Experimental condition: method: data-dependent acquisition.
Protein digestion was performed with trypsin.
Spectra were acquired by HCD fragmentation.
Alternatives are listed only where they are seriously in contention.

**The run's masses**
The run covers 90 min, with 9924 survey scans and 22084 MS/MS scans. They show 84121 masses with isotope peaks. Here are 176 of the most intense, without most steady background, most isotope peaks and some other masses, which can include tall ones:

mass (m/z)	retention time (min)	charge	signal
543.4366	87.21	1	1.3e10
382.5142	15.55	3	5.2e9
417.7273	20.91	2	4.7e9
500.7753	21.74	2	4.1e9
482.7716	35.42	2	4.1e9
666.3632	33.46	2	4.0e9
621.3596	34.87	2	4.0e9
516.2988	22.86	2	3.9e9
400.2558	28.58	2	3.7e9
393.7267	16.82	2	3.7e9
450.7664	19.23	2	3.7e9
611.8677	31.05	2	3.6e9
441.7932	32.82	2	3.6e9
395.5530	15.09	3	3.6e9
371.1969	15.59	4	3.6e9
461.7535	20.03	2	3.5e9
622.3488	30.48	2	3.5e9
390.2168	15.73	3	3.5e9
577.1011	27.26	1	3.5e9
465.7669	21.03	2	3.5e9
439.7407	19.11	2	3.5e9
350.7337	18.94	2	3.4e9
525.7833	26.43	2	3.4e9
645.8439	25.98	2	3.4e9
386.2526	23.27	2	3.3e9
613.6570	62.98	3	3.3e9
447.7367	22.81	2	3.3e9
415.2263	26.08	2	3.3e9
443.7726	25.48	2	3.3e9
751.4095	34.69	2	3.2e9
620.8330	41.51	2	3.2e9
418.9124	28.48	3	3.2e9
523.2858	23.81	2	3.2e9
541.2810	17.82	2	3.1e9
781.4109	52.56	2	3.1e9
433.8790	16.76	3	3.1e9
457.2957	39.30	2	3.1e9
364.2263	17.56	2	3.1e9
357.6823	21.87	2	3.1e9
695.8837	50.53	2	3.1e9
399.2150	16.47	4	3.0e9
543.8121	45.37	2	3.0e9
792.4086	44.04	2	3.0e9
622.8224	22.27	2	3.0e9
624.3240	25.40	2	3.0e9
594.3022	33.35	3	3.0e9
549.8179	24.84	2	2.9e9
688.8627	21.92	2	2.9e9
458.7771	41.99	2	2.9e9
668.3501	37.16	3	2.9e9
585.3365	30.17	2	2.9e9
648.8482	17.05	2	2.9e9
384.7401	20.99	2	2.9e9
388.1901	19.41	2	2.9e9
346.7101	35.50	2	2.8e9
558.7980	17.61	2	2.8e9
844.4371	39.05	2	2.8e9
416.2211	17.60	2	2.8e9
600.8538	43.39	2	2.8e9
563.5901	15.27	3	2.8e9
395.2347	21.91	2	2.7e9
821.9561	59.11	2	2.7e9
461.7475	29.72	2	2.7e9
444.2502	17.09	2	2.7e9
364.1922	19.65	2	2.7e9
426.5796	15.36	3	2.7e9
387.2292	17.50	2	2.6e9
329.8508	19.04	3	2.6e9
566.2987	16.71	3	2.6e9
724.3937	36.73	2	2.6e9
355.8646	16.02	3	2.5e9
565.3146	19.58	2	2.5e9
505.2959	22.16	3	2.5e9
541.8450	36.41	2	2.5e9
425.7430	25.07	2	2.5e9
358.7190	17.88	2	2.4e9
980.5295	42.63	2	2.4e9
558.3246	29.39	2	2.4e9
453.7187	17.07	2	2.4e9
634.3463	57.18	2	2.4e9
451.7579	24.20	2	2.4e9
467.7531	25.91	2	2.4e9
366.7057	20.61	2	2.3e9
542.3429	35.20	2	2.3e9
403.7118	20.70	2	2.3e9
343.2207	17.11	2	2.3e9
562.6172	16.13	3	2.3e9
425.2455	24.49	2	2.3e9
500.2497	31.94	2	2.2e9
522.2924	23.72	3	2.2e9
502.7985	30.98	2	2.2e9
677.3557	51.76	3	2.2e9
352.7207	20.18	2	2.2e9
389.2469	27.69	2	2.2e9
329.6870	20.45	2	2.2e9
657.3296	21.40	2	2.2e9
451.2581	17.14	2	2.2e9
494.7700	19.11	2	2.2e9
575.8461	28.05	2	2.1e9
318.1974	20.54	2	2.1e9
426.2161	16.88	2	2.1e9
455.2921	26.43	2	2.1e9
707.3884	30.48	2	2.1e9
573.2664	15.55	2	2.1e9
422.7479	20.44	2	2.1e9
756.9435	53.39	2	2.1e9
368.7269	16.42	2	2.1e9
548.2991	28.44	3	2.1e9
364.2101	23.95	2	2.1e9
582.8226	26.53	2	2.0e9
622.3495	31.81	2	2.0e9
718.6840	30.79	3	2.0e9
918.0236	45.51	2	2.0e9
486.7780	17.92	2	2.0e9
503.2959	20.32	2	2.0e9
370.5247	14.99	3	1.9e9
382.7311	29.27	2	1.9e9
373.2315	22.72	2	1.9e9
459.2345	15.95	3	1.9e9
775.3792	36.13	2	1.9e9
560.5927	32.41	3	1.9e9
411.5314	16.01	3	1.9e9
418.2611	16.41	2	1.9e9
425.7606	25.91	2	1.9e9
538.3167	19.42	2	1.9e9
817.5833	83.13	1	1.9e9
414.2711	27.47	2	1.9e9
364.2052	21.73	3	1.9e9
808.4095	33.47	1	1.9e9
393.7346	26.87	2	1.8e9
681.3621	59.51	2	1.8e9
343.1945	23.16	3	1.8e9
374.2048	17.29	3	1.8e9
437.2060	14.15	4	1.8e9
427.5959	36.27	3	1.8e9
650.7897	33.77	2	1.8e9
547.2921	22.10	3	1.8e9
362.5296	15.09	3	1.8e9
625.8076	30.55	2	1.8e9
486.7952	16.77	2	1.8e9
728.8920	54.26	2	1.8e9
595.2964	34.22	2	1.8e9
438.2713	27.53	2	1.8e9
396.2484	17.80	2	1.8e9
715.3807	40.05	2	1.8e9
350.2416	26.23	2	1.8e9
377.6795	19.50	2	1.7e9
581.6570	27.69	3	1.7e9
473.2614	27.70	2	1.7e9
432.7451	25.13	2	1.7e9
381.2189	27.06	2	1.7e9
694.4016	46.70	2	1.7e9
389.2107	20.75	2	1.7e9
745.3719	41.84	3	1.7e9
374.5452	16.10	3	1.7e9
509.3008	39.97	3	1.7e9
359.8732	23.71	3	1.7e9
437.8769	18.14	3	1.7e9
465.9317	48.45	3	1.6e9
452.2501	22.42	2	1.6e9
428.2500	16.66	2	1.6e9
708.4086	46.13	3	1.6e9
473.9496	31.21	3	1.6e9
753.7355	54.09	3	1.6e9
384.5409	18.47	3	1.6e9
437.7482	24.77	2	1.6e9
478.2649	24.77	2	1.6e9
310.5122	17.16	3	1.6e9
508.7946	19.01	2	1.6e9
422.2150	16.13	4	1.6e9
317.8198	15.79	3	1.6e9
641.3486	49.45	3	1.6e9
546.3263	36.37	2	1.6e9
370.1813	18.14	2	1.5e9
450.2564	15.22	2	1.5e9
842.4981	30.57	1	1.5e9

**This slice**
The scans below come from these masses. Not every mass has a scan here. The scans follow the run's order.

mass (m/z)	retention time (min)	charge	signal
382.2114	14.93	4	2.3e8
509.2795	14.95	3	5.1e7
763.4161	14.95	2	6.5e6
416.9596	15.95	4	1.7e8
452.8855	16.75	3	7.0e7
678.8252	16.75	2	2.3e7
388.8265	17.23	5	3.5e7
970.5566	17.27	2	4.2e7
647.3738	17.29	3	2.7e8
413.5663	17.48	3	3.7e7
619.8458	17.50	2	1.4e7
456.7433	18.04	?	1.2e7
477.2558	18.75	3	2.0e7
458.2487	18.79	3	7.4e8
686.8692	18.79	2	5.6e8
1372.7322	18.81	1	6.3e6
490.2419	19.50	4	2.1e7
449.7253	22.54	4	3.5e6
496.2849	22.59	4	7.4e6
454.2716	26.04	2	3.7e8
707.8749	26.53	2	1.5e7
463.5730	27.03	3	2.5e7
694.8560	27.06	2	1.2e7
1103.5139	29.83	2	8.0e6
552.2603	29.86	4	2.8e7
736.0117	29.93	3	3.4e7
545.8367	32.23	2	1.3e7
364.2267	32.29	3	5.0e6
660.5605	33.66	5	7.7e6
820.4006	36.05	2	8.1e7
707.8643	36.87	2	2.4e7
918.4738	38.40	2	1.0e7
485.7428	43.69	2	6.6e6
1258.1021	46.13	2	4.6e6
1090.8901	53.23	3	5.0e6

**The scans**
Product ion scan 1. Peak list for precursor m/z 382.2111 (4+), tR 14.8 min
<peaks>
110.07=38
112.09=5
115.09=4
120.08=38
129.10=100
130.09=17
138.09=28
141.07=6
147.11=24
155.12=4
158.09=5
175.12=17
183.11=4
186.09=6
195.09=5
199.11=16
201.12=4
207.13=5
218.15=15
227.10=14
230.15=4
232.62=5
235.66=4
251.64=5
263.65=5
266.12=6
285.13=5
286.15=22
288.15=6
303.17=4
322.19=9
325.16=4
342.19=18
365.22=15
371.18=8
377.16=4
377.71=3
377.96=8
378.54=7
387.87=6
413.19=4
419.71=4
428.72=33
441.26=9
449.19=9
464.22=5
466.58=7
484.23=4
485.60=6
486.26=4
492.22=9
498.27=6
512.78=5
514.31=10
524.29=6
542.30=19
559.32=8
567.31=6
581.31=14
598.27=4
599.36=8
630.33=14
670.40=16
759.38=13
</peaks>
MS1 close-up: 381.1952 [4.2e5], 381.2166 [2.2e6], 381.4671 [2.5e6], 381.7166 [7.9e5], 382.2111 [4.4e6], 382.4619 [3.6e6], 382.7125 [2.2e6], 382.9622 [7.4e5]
Matched peaks: y1 +K (147.11), y2 +A (218.15), y3 +F (365.22), y3(2+) (183.11), y4(2+) +H (251.64), y6 +AG (630.33), y7 +E (759.38), y8(2+) +P (428.72), y8(3+) (286.15), y13(3+) (485.60), b2 +AN (186.09), b3 +R (342.19), b4 +V (441.26), b5 +T (542.30), b6 +K (670.40), b10(2+) (512.78), b11(2+) +H (581.31), b11(3+) (387.87), y1-18 (129.10), y1-17 (130.09), y2-17 (201.12), y7-18(2+) (371.18), y8-18(2+) (419.71), b3-17 (325.16), b5-18 (524.29), a2 (158.09), a5 (514.31), p-18(4+) (377.71), p-17(4+) (377.96), GH internal (195.09), PE-28 internal (199.11), PE internal (227.10), TK internal (230.15), AGH internal (266.12), HF internal (285.13), PEAGH internal (492.22), Imm-H (110.07), Imm-R-17 (112.09), Imm-F (120.08)
Potential peptides:
#1 ANRVTKPEAGHFAK (confidence 99%)

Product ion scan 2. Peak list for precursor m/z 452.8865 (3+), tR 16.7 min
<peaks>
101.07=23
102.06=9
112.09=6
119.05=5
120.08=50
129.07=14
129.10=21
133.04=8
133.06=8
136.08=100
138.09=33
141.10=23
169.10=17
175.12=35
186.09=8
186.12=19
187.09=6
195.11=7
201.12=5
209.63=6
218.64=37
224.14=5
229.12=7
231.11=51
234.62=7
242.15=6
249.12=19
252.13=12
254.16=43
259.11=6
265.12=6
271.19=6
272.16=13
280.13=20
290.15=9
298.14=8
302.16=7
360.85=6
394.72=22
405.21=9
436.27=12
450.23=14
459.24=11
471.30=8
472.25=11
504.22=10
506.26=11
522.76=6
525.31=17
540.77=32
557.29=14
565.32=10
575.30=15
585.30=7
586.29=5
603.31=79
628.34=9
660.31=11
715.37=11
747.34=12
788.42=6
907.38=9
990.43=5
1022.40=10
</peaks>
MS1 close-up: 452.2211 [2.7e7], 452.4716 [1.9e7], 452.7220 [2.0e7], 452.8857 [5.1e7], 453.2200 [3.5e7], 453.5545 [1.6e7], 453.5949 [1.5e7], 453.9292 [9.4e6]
Matched peaks: y1 +R (175.12), y3 +TE (405.21), y4 +T (506.26), y5 +P (603.31), y5(2+) (302.16), y6 +K[Carbamidomethyl] (788.42), y6(2+) (394.72), y7(2+) +E (459.24), y8(2+) +Y (540.77), y8(3+) (360.85), y5-18 (585.30), y5-17 (586.29), y7-18(2+) (450.23), b2-18 (259.11), a1 (102.06), a2 (249.12), Imm-R-17 (112.09), Imm-F (120.08), Imm-Y (136.08)
Potential peptides:
#1 EFYEK[Carbamidomethyl]PTTER (confidence 90%)

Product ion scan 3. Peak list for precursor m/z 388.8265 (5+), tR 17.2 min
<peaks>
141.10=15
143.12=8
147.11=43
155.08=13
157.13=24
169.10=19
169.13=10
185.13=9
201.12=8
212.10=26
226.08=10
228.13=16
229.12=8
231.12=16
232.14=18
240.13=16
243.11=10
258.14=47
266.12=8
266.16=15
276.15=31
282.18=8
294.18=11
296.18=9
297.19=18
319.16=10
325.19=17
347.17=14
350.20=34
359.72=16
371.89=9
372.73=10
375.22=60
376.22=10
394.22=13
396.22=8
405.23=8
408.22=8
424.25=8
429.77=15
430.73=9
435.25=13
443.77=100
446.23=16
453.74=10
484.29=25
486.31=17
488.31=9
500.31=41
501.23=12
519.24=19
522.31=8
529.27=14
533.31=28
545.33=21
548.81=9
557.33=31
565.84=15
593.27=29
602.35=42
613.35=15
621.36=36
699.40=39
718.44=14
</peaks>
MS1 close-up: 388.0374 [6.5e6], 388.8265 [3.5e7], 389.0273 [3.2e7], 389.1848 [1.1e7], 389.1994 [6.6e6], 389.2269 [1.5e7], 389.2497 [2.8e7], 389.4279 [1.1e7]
Matched peaks: y1 +K (147.11), y2 +E (276.15), y3 +V (375.22), y4 +I (488.31), y5 +G (545.33), y6 +G (602.35), y7 +P (699.40), y7(2+) (350.20), b2 +KH (266.16), b3 +Q (394.22), b4 +K (522.31), b6 +PV (718.44), b6(2+) (359.72), b8(2+) +PA (443.77), b8(3+) (296.18), b9(2+) +L (500.31), b10(2+) +N (557.33), b10(3+) (371.89), b11(2+) +Q (621.36), y2-18 (258.14), y8-18(2+) (405.23), b8-17(2+) (435.25), b10-17(2+) (548.81), PA-28 internal (141.10), PG internal (155.08), AL-28 internal (157.13), PA internal (169.10), AL internal (185.13), VE-28 internal (201.12), PGG internal (212.10), LN internal (228.13), VE internal (229.12), NQ internal (243.11), HQ internal (266.12), PAL internal (282.18), PVP internal (294.18), PGGI internal (325.19), PALN internal (396.22), PGGIV internal (424.25)
Potential peptides:
#1 KHQKPVPALNQPGGIVEK (confidence 99%)

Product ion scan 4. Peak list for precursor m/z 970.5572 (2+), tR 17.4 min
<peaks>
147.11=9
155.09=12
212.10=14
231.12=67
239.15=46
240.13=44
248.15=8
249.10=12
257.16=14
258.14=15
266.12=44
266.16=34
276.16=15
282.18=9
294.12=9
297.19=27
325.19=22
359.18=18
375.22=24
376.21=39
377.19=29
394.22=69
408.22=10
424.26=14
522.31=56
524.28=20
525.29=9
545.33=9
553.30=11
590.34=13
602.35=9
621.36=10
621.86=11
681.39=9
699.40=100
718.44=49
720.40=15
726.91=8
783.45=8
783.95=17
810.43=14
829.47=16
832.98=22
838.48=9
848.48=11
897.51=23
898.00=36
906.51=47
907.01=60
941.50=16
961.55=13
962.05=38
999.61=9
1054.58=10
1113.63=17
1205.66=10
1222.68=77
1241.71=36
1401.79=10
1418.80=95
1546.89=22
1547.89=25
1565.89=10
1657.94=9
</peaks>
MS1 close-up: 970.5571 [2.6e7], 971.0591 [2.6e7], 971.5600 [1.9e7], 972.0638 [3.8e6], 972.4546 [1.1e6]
Same neutral mass as scan 3, in a different charge state and at about the same time. Recurring here: that scan's b6, b11(2+), y1, y2, y3, y5, y6 and y7.
Matched peaks: y1 +K (147.11), y2 +E (276.16), y3 +V (375.22), y5 +GI (545.33), y6 +G (602.35), y7 +P (699.40), y9 +NQ (941.50), y10 +L (1054.58), y12 +PA (1222.68), y14 +PV (1418.80), y15 +K (1546.89), y17(2+) +HQ (906.51), b2 +KH (266.16), b3 +Q (394.22), b4 +K (522.31), b6 +PV (718.44), b9 +PAL (999.61), b11 +NQ (1241.71), b11(2+) (621.36), b14(2+) +PGG (726.91), b15 +I (1565.89), b15(2+) (783.45), b16(2+) +V (832.98), b17(2+) +E (897.51), y2-18 (258.14), y7-18 (681.39), y8-17 (810.43), y12-17 (1205.66), y16-17(2+) (829.47), y17-17(2+) (898.00), b2-18 (248.15), b3-18 (376.21), b3-17 (377.19), b15-18 (1547.89), p-18(2+) (961.55), p-17(2+) (962.05), PGG internal (212.10), QK internal (257.16), HQ internal (266.12), PAL internal (282.18), PGGI internal (325.19), PGGIV internal (424.26), PALNQ internal (524.28), PGGIVE internal (553.30), b11(2+) iso1 (621.86), y17(2+) iso1 (907.01)
Potential peptides:
#1 KHQKPVPALNQPGGIVEK (confidence 99%)

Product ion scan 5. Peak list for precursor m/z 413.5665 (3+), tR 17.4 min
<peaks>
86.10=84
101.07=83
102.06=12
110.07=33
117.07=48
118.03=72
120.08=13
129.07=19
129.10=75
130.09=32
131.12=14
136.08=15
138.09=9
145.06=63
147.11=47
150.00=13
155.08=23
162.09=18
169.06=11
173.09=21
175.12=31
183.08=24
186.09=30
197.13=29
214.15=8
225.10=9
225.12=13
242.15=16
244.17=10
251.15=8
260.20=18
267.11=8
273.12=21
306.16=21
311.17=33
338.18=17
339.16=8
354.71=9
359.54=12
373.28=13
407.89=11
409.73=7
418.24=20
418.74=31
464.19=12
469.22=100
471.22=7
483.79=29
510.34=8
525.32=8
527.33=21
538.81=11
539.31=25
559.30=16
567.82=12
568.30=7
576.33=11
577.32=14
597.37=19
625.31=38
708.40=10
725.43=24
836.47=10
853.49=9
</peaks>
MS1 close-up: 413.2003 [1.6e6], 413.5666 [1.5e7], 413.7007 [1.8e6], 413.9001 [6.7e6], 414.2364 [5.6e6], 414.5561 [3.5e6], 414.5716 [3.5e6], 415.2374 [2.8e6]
Matched peaks: y1 +K (147.11), y2 +L (260.20), y3 +L (373.28), y4 +H (510.34), y5 +S (597.37), y6 +Q (725.43), y7 +Q (853.49), y8(2+) +L (483.79), y10(2+) +GQ (576.33), b2 +SG (145.06), b3 +Q (273.12), y1-18 (129.10), y1-17 (130.09), y6-17 (708.40), y6-17(2+) (354.71), y7-17 (836.47), y7-18(2+) (418.24), y7-17(2+) (418.74), y9-18(2+) (538.81), y9-17(2+) (539.31), y10-17(2+) (567.82), a2 (117.07), p-17(3+) (407.89), SHL internal (338.18), Imm-L/I (86.10), Imm-Q (101.07), Imm-H (110.07)
Potential peptides:
#1 SGQLQQSHLLK (confidence 99%)

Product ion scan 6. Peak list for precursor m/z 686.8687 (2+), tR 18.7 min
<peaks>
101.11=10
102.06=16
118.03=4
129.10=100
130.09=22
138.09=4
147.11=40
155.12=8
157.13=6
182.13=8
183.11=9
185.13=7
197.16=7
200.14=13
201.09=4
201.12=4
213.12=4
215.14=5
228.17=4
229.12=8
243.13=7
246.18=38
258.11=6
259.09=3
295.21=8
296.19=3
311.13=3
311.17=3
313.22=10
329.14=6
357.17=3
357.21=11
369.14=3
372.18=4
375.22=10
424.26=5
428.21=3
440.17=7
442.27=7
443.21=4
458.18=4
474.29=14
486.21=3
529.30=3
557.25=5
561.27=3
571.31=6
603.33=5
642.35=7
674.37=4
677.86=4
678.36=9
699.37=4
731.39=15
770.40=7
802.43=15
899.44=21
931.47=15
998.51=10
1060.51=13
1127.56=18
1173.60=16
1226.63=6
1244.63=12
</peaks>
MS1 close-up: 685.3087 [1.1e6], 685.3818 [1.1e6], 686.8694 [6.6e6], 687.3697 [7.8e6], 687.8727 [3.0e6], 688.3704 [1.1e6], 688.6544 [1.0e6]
Matched peaks: y1 +K (147.11), y2 +V (246.18), y3 +E (375.22), y4 +V (474.29), y5 +E (603.33), y6 +A (674.37), y7 +G (731.39), y8 +A (802.43), y9 +E (931.47), y10 +E (1060.51), y11 +L (1173.60), y12 +A (1244.63), b2 +KA (200.14), b3 +L (313.22), b4 +E (442.27), b5 +E (571.31), b6 +A (642.35), b7 +G (699.37), b8 +A (770.40), b9 +E (899.44), b10 +V (998.51), b11 +E (1127.56), b12 +V (1226.63), y1-18 (129.10), y1-17 (130.09), y2-18 (228.17), y3-18 (357.21), b2-18 (182.13), b2-17 (183.11), b3-18 (295.21), b4-18 (424.26), a1 (101.11), p-18(2+) (677.86), p-17(2+) (678.36), AL-28 internal (157.13), AL internal (185.13), EA internal (201.09), EV-28 internal (201.12), LE-28 internal (215.14), EV internal (229.12), LE internal (243.13), EAG internal (258.11), EE internal (259.09), EAGA internal (329.14), GAEV internal (357.17), LEE internal (372.18), ALEE internal (443.21), Imm-E (102.06)
Potential peptides:
#1 KALEEAGAEVEVK (confidence 99%)

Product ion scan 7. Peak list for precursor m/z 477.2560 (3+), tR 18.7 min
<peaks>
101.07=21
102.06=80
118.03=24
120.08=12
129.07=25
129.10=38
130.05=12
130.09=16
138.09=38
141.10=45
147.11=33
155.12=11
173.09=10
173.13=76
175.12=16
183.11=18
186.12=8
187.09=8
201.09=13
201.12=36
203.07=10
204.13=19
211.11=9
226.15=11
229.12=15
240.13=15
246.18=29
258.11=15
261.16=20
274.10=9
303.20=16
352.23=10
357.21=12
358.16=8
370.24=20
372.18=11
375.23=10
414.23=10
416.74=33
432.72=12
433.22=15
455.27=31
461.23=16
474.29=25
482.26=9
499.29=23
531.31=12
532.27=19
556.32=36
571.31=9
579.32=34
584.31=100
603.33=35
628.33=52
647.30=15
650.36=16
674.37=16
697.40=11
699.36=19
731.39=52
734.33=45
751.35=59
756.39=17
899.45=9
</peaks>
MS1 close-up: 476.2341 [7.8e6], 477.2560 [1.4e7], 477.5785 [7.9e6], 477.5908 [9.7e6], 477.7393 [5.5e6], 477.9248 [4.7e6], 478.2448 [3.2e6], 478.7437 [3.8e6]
Compared with scan 6, the neutral mass is about 57.02 Da heavier. Recurring here: scan 6's y1, y2, y3, y4, y5, y6 and y7. Moved by the same mass: that scan's b3 to 370.24, b4 to 499.29, b5 to 628.33, b6 to 699.36, b7 to 756.39.
Matched peaks: y1 +K (147.11), y2 +V (246.18), y3 +E (375.23), y4 +V (474.29), y5 +E (603.33), y6 +A (674.37), y7 +G (731.39), b1 +[Carbamidomethyl]-K (186.12), b3 +AL (370.24), b4 +E (499.29), b5 +E (628.33), b6 +A (699.36), b7 +G (756.39), y1-18 (129.10), y1-17 (130.09), y3-18 (357.21), b2-17 (240.13), b2-18(2+) (120.08), b3-18 (352.23), b4-17 (482.26), EAG internal (258.11), EVE internal (358.16), Imm-E (102.06)
Potential peptides:
#1 [Carbamidomethyl]-KALEEAGAEVEVK (confidence 70%)
#2 K[Carbamidomethyl]ALEEAGAEVEVK (confidence 20%)
Localization is not certain.

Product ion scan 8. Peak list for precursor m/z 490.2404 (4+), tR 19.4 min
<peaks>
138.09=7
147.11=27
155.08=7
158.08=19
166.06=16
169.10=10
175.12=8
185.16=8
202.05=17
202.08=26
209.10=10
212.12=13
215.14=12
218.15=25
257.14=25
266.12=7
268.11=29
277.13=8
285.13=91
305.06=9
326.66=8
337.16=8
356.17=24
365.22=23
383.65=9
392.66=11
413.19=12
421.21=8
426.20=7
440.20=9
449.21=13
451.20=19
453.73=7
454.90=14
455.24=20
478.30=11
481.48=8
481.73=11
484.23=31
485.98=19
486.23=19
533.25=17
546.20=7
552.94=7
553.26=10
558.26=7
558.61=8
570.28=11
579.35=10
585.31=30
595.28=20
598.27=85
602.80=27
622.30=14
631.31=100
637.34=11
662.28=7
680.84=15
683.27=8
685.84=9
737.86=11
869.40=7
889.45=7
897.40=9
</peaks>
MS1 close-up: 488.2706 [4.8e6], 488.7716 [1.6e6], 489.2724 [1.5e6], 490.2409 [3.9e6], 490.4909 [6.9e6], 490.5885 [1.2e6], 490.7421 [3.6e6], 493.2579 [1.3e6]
Matched peaks: y1 +K (147.11), y2 +A (218.15), y3 +F (365.22), y4 +L (478.30), y5 +T (579.35), y10(2+) (602.80), y11(2+) +G (631.31), y11(3+) (421.21), y12(2+) +V (680.84), y13(2+) +N (737.86), y16(3+) +AGA (558.61), b2 +FH (285.13), b3 +A (356.17), b4 +G (413.19), b5 +A (484.23), b6 +N (598.27), y11-18(2+) (622.30), a2 (257.14), a6 (570.28), p-17(4+) (485.98), HA internal (209.10), TL internal (215.14), HAG internal (266.12), HAGA internal (337.16), p-17(4+) iso1 (486.23)
Potential peptides:
#1 FHAGANVGC[Carbamidomethyl]GRDHTLFAK (confidence 99%)

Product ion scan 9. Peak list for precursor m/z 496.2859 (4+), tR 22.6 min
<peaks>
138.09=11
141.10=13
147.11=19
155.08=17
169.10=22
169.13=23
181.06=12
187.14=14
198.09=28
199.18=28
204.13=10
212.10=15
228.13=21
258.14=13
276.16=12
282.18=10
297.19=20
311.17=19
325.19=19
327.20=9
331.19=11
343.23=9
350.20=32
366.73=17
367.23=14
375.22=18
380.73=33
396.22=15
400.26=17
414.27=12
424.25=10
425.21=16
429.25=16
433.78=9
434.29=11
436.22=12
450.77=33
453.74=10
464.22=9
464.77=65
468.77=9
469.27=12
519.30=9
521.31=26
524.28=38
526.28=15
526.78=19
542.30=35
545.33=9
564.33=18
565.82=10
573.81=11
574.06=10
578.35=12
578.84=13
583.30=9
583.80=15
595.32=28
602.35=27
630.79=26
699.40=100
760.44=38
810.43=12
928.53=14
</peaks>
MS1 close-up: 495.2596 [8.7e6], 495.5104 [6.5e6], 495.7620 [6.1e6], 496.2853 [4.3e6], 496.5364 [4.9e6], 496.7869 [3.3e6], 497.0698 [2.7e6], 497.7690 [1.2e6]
Relative to scan 4, this peptide measures about 42.01 Da heavier. Shared peaks include scan 4's y1, y2, y3, y5, y6 and y7. Shifted by that mass: scan 4's b4 to 564.33, b6 to 760.44.
Matched peaks: y1 +K (147.11), y2 +E (276.16), y3 +V (375.22), y5 +GI (545.33), y6 +G (602.35), y7 +P (699.40), y7(2+) (350.20), b4 (564.33), b5(2+) +P (331.19), b6 +V (760.44), b6(2+) (380.73), b7(2+) +P (429.25), b8 +A (928.53), b8(2+) (464.77), b9(2+) +L (521.31), y2-18 (258.14), y8-17 (810.43), PGG internal (212.10), GGI internal (228.13), PAL internal (282.18), PGGI internal (325.19), GGIV internal (327.20), PALN internal (396.22), PGGIV internal (424.25), PALNQ internal (524.28)
Potential peptides:
#1 K[Acetyl]HQKPVPALNQPGGIVEK (confidence 50%)
#2 KHQK[Acetyl]PVPALNQPGGIVEK (confidence 35%)
Localization is not certain.

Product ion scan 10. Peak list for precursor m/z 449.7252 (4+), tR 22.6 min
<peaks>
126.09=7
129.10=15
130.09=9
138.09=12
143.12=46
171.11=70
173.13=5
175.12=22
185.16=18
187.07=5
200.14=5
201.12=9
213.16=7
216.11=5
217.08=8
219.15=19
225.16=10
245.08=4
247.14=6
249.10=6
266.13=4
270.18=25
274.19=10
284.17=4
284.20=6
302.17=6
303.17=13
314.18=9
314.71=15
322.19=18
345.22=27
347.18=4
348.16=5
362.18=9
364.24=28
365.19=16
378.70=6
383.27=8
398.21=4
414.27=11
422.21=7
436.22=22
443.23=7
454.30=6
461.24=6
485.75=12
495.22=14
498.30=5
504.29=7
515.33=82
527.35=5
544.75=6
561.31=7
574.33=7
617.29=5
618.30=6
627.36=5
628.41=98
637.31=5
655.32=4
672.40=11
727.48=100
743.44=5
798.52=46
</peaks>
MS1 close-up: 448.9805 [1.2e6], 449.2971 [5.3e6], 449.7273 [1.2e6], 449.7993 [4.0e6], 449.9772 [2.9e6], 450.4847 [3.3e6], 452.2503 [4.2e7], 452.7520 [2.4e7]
Matched peaks: y3 +GH[Carbamidomethyl]K (398.21), y8(2+) (495.22), y9(2+) +V (544.75), b2 +QH (266.13), b3 +V (365.19), b5 +PV (561.31), y1-18 (129.10), y1-17 (130.09), b2-17 (249.10), b3-18 (347.18), b3-17 (348.16)
Potential peptides:
#1 QHVPVFVTDEM[Oxidation]VGH[Carbamidomethyl]K (confidence 30%)

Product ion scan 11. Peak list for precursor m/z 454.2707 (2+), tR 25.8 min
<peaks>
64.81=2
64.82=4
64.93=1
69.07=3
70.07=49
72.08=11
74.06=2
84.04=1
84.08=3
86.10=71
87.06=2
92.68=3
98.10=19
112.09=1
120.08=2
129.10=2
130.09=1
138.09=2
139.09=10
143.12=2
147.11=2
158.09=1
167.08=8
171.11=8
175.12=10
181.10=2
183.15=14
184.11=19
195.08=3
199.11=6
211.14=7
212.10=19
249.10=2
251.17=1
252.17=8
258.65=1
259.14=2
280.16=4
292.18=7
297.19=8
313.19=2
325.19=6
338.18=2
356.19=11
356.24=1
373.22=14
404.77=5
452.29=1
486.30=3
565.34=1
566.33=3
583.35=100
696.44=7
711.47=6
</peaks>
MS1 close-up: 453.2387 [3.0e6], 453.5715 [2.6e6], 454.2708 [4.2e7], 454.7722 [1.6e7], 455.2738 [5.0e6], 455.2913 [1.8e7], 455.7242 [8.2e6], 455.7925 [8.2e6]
Matched peaks: y1 +R (175.12), y3 +PT (373.22), y4 +L (486.30), y5 +P (583.35), y5(2+) (292.18), y6 +I (696.44), b2 +[Carbamidomethyl]-GP (212.10), b3 +I (325.19), y1-17 (158.09), y2-17 (259.14), y3-17 (356.19), y5-18 (565.34), y5-17 (566.33), a1 (87.06), a2 (184.11), a3 (297.19), PT-28 internal (171.11), PT-18 internal (181.10), PI-28 internal (183.15), PT internal (199.11), PI internal (211.14), Imm-P (70.07), Imm-T (74.06), Imm-L/I (86.10), Imm-R-17 (112.09)
Potential peptides:
#1 [Carbamidomethyl]-GPIPLPTR (confidence 70%)

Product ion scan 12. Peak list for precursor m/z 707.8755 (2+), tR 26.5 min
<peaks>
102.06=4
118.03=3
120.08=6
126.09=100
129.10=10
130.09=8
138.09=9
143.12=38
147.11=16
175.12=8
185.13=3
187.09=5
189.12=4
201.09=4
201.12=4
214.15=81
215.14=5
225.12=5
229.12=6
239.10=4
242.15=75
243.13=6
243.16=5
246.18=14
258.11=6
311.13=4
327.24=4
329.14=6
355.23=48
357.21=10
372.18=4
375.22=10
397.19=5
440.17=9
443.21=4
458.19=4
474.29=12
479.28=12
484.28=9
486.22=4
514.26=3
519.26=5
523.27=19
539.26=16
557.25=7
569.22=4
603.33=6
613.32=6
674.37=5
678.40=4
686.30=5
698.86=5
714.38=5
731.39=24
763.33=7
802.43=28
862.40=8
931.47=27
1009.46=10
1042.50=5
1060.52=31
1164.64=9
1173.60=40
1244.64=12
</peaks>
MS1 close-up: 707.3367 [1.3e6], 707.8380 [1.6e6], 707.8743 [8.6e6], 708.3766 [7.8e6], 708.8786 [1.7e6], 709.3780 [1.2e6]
Compared with scan 6, the neutral mass is about 42.01 Da heavier. Shared peaks include that scan's y5, y6, y7, y8, y9, y10, y11 and y12. Shifted by that mass: that scan's b2 to 242.15, b3 to 355.23, b4 to 484.28, b5 to 613.32.
Matched peaks: y1 +K (147.11), y2 +V (246.18), y3 +E (375.22), y4 +V (474.29), y5 +E (603.33), y6 +A (674.37), y7 +G (731.39), y8 +A (802.43), y9 +E (931.47), y10 +E (1060.52), y11 +L (1173.60), y12 +A (1244.64), b2 +K[Acetyl]A (242.15), b3 +L (355.23), b4 +E (484.28), b5 +E (613.32), y1-18 (129.10), y1-17 (130.09), y3-18 (357.21), y10-18 (1042.50), b2-17 (225.12), a1 (143.12), a2 (214.15), a3 (327.24), p-18(2+) (698.86), AL internal (185.13), EA internal (201.09), EV-28 internal (201.12), LE-28 internal (215.14), EV internal (229.12), LE internal (243.13), EAG internal (258.11), EAGA internal (329.14), LEE internal (372.18), ALEE internal (443.21), Imm-E (102.06), Imm-K(ac)-17 (126.09)
Potential peptides:
#1 K[Acetyl]ALEEAGAEVEVK (confidence 90%)

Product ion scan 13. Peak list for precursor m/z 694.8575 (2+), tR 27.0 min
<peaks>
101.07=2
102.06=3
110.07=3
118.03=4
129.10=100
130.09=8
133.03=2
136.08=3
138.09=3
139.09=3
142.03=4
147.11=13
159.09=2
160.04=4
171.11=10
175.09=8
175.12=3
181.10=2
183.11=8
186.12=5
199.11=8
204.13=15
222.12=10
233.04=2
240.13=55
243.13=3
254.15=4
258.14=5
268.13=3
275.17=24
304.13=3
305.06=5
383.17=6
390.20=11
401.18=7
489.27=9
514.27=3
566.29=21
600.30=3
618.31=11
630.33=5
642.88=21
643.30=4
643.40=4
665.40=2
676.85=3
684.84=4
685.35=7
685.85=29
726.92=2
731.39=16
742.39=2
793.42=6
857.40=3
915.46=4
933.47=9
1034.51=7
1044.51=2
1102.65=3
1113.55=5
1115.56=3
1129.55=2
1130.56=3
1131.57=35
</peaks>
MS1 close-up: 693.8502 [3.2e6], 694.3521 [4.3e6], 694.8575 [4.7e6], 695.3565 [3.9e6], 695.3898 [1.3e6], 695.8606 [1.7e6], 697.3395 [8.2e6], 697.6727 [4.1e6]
Matched peaks: y1 +K (147.11), y2 +G (204.13), y3 +A (275.17), y4 +D (390.20), y5 +V (489.27), y6 +E (618.31), y7 +L (731.39), y8 +W[Oxidation] (933.47), y9 +T (1034.51), y10 +P (1131.57), y10(2+) (566.29), y11(2+) +K (630.33), b2 +EK (258.14), y1-18 (129.10), y1-17 (130.09), y2-18 (186.12), y6-18 (600.30), y8-18 (915.46), y10-18 (1113.55), b2-18 (240.13), a1 (102.06), p-18(2+) (685.85), PT-28 internal (171.11), PT-18 internal (181.10), PT internal (199.11), LE internal (243.13), TW[Oxidation] internal (304.13), PTW[Oxidation]-18 internal (383.17), PTW[Oxidation] internal (401.18), PTW[Oxidation]L internal (514.27), PTW[Oxidation]LE internal (643.30), Imm-W (159.09)
Potential peptides:
#1 EKPTW[Oxidation]LEVDAGK (confidence 90%)

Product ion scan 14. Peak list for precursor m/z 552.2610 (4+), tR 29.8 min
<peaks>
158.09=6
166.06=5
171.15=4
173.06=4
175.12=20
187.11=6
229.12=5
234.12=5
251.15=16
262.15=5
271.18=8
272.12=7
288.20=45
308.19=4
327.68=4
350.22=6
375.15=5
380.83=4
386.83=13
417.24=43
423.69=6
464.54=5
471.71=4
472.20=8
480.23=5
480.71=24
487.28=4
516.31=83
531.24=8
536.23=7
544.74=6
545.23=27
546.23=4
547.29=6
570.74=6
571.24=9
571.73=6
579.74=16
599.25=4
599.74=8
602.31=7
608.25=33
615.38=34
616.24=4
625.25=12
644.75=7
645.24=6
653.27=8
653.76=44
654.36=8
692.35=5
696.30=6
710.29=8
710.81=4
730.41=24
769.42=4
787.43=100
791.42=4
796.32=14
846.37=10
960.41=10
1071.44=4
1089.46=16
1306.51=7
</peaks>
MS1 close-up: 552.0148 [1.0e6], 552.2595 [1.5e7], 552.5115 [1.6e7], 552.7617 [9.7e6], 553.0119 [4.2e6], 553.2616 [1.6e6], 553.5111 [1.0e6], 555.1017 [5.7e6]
Matched peaks: y1 +R (175.12), y2 +I (288.20), y3 +E (417.24), y4 +V (516.31), y5 +V (615.38), y5(2+) (308.19), y6 +D (730.41), y7 +G (787.43), b2 +LH (251.15), b3 +V (350.22), b4 +H (487.28), b7 +DEN[Deamidated] (846.37), b7(2+) (423.69), b8 +N (960.41), b8(2+) (480.71), b9 +E (1089.46), b9(2+) (545.23), b10(2+) +C[Carbamidomethyl] (625.25), b11 +G (1306.51), b11(2+) (653.76), b12(2+) +I (710.29), b14(2+) +GD (796.32), y1-17 (158.09), y2-17 (271.18), y7-18 (769.42), b8-18(2+) (471.71), b8-17(2+) (472.20), b9-18 (1071.44), b9-18(2+) (536.23), b10-18(2+) (616.24), b11-18(2+) (644.75), b11-17(2+) (645.24), GD internal (173.06), VE internal (229.12), GDV internal (272.12)
Potential peptides:
#1 LHVHDEN[Deamidated]NEC[Carbamidomethyl]GIGDVVEIR (confidence 95%)

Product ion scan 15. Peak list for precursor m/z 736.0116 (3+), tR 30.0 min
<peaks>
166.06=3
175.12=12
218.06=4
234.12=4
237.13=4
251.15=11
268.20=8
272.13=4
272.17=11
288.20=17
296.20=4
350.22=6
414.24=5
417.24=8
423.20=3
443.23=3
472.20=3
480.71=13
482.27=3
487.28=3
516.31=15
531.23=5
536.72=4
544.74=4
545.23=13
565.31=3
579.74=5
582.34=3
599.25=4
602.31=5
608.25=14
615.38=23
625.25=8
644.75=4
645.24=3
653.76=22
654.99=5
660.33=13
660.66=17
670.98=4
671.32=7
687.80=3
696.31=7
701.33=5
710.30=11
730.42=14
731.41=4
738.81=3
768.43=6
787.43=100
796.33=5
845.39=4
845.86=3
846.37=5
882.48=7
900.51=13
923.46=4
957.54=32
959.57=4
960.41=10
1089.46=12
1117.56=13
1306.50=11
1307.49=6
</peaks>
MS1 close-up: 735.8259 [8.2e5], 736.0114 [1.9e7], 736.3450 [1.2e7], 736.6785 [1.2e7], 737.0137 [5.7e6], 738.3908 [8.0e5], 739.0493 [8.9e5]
The same neutral mass as scan 14, at another charge and at about the same time. A modification may sit on another residue here, which would move the fragments between the two sites. The peaks in common include scan 14's b12(2+), b14(2+), y1, y2, y3, y4, y5 and y7.
Matched peaks: y1 +R (175.12), y2 +I (288.20), y3 +E (417.24), y4 +V (516.31), y5 +V (615.38), y7 +GD (787.43), y8 +I (900.51), y9 +G (957.54), y10 +C[Carbamidomethyl] (1117.56), b2 +LH (251.15), b3 +V (350.22), b4 +H (487.28), b7 +DEN (845.39), b7(2+) (423.20), b8 +N[Deamidated] (960.41), b8(2+) (480.71), b9 +E (1089.46), b9(2+) (545.23), b10(2+) +C[Carbamidomethyl] (625.25), b11 +G (1306.50), b11(2+) (653.76), b12(2+) +I (710.30), b13(2+) +G (738.81), b14(2+) +D (796.33), b15(2+) +V (845.86), b8-17(2+) (472.20), b9-17(2+) (536.72), b11-18(2+) (644.75), b11-17(2+) (645.24), C[Carbamidomethyl]G internal (218.06), HV internal (237.13), GDV internal (272.13)
Potential peptides:
#1 LHVHDENN[Deamidated]EC[Carbamidomethyl]GIGDVVEIR (confidence 80%)
#2 LHVHDEN[Deamidated]NEC[Carbamidomethyl]GIGDVVEIR (confidence 15%)
Localization is not certain.

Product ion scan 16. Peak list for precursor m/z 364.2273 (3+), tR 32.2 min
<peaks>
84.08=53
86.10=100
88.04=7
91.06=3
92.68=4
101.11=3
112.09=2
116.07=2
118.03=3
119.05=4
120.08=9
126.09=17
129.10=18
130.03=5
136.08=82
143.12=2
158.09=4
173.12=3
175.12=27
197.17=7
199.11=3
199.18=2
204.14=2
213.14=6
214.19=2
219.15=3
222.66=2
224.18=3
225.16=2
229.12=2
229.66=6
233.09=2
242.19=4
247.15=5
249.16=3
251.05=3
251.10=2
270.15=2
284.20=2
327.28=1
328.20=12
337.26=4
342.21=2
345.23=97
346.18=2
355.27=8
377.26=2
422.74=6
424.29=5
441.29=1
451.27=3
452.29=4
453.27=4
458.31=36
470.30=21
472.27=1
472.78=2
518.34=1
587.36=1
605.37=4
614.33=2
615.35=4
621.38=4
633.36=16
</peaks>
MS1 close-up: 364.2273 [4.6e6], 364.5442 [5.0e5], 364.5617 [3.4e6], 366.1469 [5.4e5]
Matched peaks: y1 +R (175.12), y2 +K[Acetyl] (345.23), y2(2+) (173.12), y3 +L (458.31), y3(2+) (229.66), y4 +Y (621.38), b2 +KL (242.19), b3 +L (355.27), b4 +D (470.30), b5 +Y (633.36), y1-17 (158.09), y2-17 (328.20), y3-17 (441.29), b2-18 (224.18), b2-17 (225.16), b3-18 (337.26), b4-18 (452.29), b4-17 (453.27), b5-18 (615.35), a1 (101.11), a2 (214.19), a3 (327.28), a5 (605.37), LD internal (229.12), LK[Acetyl] internal (284.20), LLD internal (342.21), Imm-K-17 (84.08), Imm-L/I (86.10), Imm-D (88.04), Imm-R-17 (112.09), Imm-K(ac)-17 (126.09), Imm-Y (136.08), Imm-K(ac) (143.12)
Potential peptides:
#1 KLLDYLK[Acetyl]R (confidence 90%)

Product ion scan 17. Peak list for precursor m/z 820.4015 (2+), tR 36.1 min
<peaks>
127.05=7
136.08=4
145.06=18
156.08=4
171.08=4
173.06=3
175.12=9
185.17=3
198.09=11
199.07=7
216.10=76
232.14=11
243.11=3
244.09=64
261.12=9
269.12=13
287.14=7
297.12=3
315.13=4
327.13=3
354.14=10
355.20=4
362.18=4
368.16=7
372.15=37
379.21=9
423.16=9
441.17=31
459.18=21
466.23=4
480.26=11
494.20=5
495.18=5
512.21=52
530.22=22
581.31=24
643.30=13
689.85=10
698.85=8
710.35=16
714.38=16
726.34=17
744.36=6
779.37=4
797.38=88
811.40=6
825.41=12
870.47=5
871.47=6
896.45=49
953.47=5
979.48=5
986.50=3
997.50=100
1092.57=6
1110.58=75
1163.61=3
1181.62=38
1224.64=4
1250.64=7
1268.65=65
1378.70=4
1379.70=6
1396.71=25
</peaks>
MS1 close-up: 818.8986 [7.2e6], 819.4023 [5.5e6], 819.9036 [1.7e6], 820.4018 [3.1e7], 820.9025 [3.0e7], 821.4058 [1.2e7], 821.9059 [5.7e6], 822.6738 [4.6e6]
Matched peaks: y1 +R (175.12), y2 +G (232.14), y3 +F (379.21), y4 +T (480.26), y5 +T (581.31), y6 +E (710.35), y7 +S (797.38), y8 +V (896.45), y9 +T (997.50), y10 +L (1110.58), y11 +A (1181.62), y12 +S (1268.65), y13 +Q (1396.71), y13(2+) (698.85), b1 +[Carbamidomethyl]-D (173.06), b2 +A (244.09), b3 +Q (372.15), b4 +S (459.18), b5 +A (530.22), b6 +L (643.30), b7 +T (744.36), y3-17 (362.18), y7-18 (779.37), y9-18 (979.48), y10-18 (1092.57), y11-18 (1163.61), y12-18 (1250.64), y13-18 (1378.70), y13-18(2+) (689.85), b3-18 (354.14), b4-18 (441.17), b5-18 (512.21), b7-18 (726.34), b8-18 (825.41), a1 (145.06), a2 (216.10), p-18(2+) (811.40), AQS-18 internal (269.12), AQS internal (287.14), y13-18 iso1 (1379.70)
Potential peptides:
#1 [Carbamidomethyl]-DAQSALTVSETTFGR (confidence 75%)
#2 D[Carbamidomethyl]AQSALTVSETTFGR (confidence 15%)
Localization is not certain.

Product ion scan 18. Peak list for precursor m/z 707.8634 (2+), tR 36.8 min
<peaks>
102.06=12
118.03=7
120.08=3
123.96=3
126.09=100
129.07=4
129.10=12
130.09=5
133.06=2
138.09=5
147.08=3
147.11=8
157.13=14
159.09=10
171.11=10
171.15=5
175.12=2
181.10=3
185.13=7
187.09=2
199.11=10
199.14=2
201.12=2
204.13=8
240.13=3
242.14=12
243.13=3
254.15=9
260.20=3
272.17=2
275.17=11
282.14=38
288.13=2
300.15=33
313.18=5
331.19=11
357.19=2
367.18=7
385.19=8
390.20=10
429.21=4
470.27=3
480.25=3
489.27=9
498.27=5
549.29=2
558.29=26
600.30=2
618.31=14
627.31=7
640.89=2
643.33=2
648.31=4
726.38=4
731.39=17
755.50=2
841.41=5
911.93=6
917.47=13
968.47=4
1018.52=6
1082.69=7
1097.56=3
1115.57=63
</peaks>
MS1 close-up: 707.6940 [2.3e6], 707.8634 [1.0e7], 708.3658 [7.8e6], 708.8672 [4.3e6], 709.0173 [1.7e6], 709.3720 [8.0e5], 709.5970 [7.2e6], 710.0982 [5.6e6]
Compared with scan 13, this peptide measures about 26.01 Da heavier. Recurring here: scan 13's y1, y2, y3, y4, y5, y6 and y7.
Matched peaks: y1 +K (147.11), y2 +G (204.13), y3 +A (275.17), y4 +D (390.20), y5 +V (489.27), y6 +E (618.31), y7 +L (731.39), y8 +W (917.47), y9 +T (1018.52), y10 +P (1115.57), y10(2+) (558.29), b2 +EK[Acetyl] (300.15), y1-18 (129.10), y1-17 (130.09), y6-18 (600.30), y10-18 (1097.56), y10-18(2+) (549.29), b2-18 (282.14), b4-18 (480.25), a1 (102.06), AG internal (129.07), PT-28 internal (171.11), PT-18 internal (181.10), PT internal (199.11), LE internal (243.13), TW internal (288.13), PTW-18 internal (367.18), PTW internal (385.19), WLE internal (429.21), PTWL internal (498.27), PTWLE internal (627.31), PTWLEV internal (726.38), Imm-K(ac)-17 (126.09), Imm-W (159.09)
Potential peptides:
#1 EK[Acetyl]PTWLEVDAGK (confidence 90%)

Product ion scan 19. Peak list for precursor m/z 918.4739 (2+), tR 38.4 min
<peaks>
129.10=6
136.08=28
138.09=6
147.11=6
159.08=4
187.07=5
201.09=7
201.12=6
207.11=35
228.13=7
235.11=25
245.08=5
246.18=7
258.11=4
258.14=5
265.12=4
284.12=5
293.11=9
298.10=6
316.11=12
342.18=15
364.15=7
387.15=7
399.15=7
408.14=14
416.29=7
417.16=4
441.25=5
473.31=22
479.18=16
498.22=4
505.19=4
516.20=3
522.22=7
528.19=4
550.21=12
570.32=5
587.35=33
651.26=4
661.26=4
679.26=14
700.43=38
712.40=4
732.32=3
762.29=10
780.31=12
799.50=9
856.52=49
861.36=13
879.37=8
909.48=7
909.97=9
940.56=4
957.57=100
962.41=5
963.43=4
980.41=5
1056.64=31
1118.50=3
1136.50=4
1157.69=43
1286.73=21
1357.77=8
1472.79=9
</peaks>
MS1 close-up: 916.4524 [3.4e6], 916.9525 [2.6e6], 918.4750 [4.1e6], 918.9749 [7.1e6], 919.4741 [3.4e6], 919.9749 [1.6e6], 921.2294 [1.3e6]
Matched peaks: y1 +K (147.11), y2 +V (246.18), y3 +K[Acetyl] (416.29), y4 +G (473.31), y5 +N (587.35), y6 +I (700.43), y7 +V (799.50), y8 +G (856.52), y9 +T (957.57), y10 +V (1056.64), y11 +T (1157.69), y12 +E (1286.73), y13 +A (1357.77), y14 +D (1472.79), b2 +AY (235.11), b3 +E (364.15), b4 +D (479.18), b5 +A (550.21), b6 +E (679.26), b7 +T (780.31), b8 +V (879.37), b9 +T (980.41), b11 +GV (1136.50), y1-18 (129.10), y5-17 (570.32), b7-18 (762.29), b8-18 (861.36), b9-18 (962.41), b11-18 (1118.50), a2 (207.11), a5 (522.22), a6 (651.26), TG internal (159.08), DA internal (187.07), AE internal (201.09), TV internal (201.12), IN internal (228.13), ED internal (245.08), VTG internal (258.14), YE-28 internal (265.12), YE internal (293.11), EDA-18 internal (298.10), EDA internal (316.11), NGK[Acetyl] internal (342.18), YED internal (408.14), DAET internal (417.16), NGK[Acetyl]V internal (441.25), Imm-Y (136.08)
Potential peptides:
#1 AYEDAETVTGVINGK[Acetyl]VK (confidence 90%)

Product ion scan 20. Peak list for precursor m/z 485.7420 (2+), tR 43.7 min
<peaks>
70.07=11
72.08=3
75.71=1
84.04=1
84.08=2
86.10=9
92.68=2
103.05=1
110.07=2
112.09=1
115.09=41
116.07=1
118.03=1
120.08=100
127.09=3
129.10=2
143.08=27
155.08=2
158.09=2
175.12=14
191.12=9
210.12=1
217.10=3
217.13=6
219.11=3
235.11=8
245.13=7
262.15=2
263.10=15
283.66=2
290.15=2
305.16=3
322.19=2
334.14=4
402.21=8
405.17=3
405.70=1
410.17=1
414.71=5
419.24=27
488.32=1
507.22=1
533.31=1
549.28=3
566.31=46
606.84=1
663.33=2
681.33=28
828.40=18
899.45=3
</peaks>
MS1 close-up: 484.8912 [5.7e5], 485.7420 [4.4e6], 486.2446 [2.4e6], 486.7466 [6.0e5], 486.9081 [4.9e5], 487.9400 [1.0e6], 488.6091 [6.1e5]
Matched peaks: y1 +R (175.12), y2 +F (322.19), y3 +P (419.24), y4 +F (566.31), y4(2+) (283.66), y5 +D (681.33), y6 +F (828.40), y6(2+) (414.71), b2 +AA (143.08), b3 +F (290.15), b4 +D (405.17), y1-17 (158.09), y2-17 (305.16), y3-17 (402.21), y4-17 (549.28), y5-18 (663.33), y6-18(2+) (405.70), a2 (115.09), a3 (262.15), AF-28 internal (191.12), FP-28 internal (217.13), AF internal (219.11), FD-28 internal (235.11), FP internal (245.13), FD internal (263.10), AFD internal (334.14), FDF internal (410.17), FDFP internal (507.22), Imm-P (70.07), Imm-R-17 (112.09), Imm-F (120.08)
Potential peptides:
#1 AAFDFPFR (confidence 99%)

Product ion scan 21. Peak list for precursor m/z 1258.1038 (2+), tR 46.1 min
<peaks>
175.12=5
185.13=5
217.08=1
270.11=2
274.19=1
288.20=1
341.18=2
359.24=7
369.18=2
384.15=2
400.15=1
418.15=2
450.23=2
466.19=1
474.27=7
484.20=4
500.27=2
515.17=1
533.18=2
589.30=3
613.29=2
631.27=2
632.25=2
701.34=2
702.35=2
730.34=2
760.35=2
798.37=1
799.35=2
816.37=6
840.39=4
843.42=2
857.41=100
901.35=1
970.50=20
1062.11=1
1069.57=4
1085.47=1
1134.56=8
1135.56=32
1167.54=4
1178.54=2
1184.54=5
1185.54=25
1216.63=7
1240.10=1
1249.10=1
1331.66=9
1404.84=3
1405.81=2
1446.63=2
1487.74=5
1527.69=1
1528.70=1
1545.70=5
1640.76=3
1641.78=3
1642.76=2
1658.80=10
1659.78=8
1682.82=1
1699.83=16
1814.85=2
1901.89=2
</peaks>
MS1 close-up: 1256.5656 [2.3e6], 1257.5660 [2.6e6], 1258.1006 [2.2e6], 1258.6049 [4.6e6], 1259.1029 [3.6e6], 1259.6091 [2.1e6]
Matched peaks: y1 +R (175.12), y2 +I (288.20), y3 +A (359.24), y4 +D (474.27), y5 +D (589.30), y7 +GN (760.35), y8 +P (857.41), y9 +I (970.50), y10 +V (1069.57), y11 +F (1216.63), y12 +D (1331.66), y14 +GV (1487.74), y16 +PD (1699.83), y17 +D (1814.85), y18 +S (1901.89), b2 +AI (185.13), b5 +VDT (500.27), b7 +NS (701.34), b8 +D (816.37), b11 +PDG (1085.47), b12 +V (1184.54), b14 +DF (1446.63), b15 +V (1545.70), b16 +I (1658.80), y8-17 (840.39), b8-18 (798.37), b8-17 (799.35), b15-18 (1527.69), b15-17 (1528.70), b16-18 (1640.76), b16-17 (1641.78), p-18(2+) (1249.10), DT internal (217.08), PDG internal (270.11), PDGV internal (369.18), PGND internal (384.15), DTNS internal (418.15), PDGVD internal (484.20), PDGVDF internal (631.27)
Potential peptides:
#1 AIVDTNSDPDGVDFVIPGNDDAIR (confidence 99%)

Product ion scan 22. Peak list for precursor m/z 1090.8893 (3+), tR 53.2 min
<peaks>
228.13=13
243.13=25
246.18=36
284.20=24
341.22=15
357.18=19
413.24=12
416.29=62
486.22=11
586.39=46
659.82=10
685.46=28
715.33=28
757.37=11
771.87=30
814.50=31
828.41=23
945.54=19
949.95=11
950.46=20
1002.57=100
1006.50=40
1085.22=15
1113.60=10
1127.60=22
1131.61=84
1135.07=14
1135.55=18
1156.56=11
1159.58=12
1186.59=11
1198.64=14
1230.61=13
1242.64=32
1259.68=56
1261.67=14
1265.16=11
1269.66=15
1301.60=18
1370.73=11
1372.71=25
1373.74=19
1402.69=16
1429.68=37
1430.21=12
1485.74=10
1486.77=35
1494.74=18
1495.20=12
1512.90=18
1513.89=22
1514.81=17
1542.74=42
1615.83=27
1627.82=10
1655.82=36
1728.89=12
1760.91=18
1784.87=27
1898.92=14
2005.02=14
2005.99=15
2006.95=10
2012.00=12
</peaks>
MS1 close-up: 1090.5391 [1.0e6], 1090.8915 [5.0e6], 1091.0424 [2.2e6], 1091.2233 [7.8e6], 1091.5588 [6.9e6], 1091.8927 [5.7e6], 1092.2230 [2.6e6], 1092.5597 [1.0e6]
Matched peaks: y2 +VK (246.18), y4 +GI (416.29), y5 +K[Acetyl] (586.39), y6 +V (685.46), y7 +E (814.50), y8 +M (945.54), y9 +G (1002.57), y10 +E (1131.61), y11 +Q (1259.68), y14 +ENL (1615.83), b3 +AVI (284.20), b4 +E (413.24), b12 (1301.60), b13(2+) +Q (715.33), b14 +L (1542.74), b14(2+) (771.87), b15 +L (1655.82), b15(2+) (828.41), b16 +E (1784.87), b17 +N (1898.92), b17(2+) (949.95), b18 +L (2012.00), b18(2+) (1006.50), y10-18 (1113.60), y11-17 (1242.64), y26-17(2+) (1485.74), a15 (1627.82), p-17(3+) (1085.22), NL internal (228.13), IE internal (243.13), K[Acetyl]GI internal (341.22), DQL internal (357.18), b17(2+) iso1 (950.46)
Potential peptides:
#1 AVIESENSAERDQLLENLQEGMEVK[Acetyl]GIVK (confidence 90%)

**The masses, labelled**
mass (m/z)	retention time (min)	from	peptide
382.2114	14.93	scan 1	ANRVTKPEAGHFAK
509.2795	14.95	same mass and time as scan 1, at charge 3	ANRVTKPEAGHFAK
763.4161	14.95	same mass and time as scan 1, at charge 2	ANRVTKPEAGHFAK
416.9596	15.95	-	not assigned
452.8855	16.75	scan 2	EFYEK[Carbamidomethyl]PTTER
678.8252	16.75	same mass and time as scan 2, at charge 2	EFYEK[Carbamidomethyl]PTTER
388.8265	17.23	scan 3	KHQKPVPALNQPGGIVEK
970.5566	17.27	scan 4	KHQKPVPALNQPGGIVEK
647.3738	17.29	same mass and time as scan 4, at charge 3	KHQKPVPALNQPGGIVEK
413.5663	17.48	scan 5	SGQLQQSHLLK
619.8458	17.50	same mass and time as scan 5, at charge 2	SGQLQQSHLLK
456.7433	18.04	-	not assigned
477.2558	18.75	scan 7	[Carbamidomethyl]-KALEEAGAEVEVK (site uncertain)
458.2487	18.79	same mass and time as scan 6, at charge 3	KALEEAGAEVEVK
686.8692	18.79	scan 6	KALEEAGAEVEVK
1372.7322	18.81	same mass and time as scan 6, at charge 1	KALEEAGAEVEVK
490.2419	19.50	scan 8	FHAGANVGC[Carbamidomethyl]GRDHTLFAK
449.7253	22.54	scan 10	QHVPVFVTDEM[Oxidation]VGH[Carbamidomethyl]K (only a guess)
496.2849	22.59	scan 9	K[Acetyl]HQKPVPALNQPGGIVEK (site uncertain)
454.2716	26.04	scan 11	[Carbamidomethyl]-GPIPLPTR (uncertain)
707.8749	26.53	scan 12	K[Acetyl]ALEEAGAEVEVK
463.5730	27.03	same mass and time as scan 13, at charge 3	EKPTW[Oxidation]LEVDAGK
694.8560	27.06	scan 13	EKPTW[Oxidation]LEVDAGK
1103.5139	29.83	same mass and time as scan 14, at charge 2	LHVHDEN[Deamidated]NEC[Carbamidomethyl]GIGDVVEIR
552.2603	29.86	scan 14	LHVHDEN[Deamidated]NEC[Carbamidomethyl]GIGDVVEIR
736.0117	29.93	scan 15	LHVHDENN[Deamidated]EC[Carbamidomethyl]GIGDVVEIR (site uncertain)
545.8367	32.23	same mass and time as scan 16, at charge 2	KLLDYLK[Acetyl]R
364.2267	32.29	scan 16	KLLDYLK[Acetyl]R
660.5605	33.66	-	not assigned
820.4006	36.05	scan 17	[Carbamidomethyl]-DAQSALTVSETTFGR (site uncertain)
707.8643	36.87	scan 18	EK[Acetyl]PTWLEVDAGK
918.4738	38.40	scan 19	AYEDAETVTGVINGK[Acetyl]VK
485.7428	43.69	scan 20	AAFDFPFR
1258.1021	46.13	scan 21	AIVDTNSDPDGVDFVIPGNDDAIR
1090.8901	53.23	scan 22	AVIESENSAERDQLLENLQEGMEVK[Acetyl]GIVK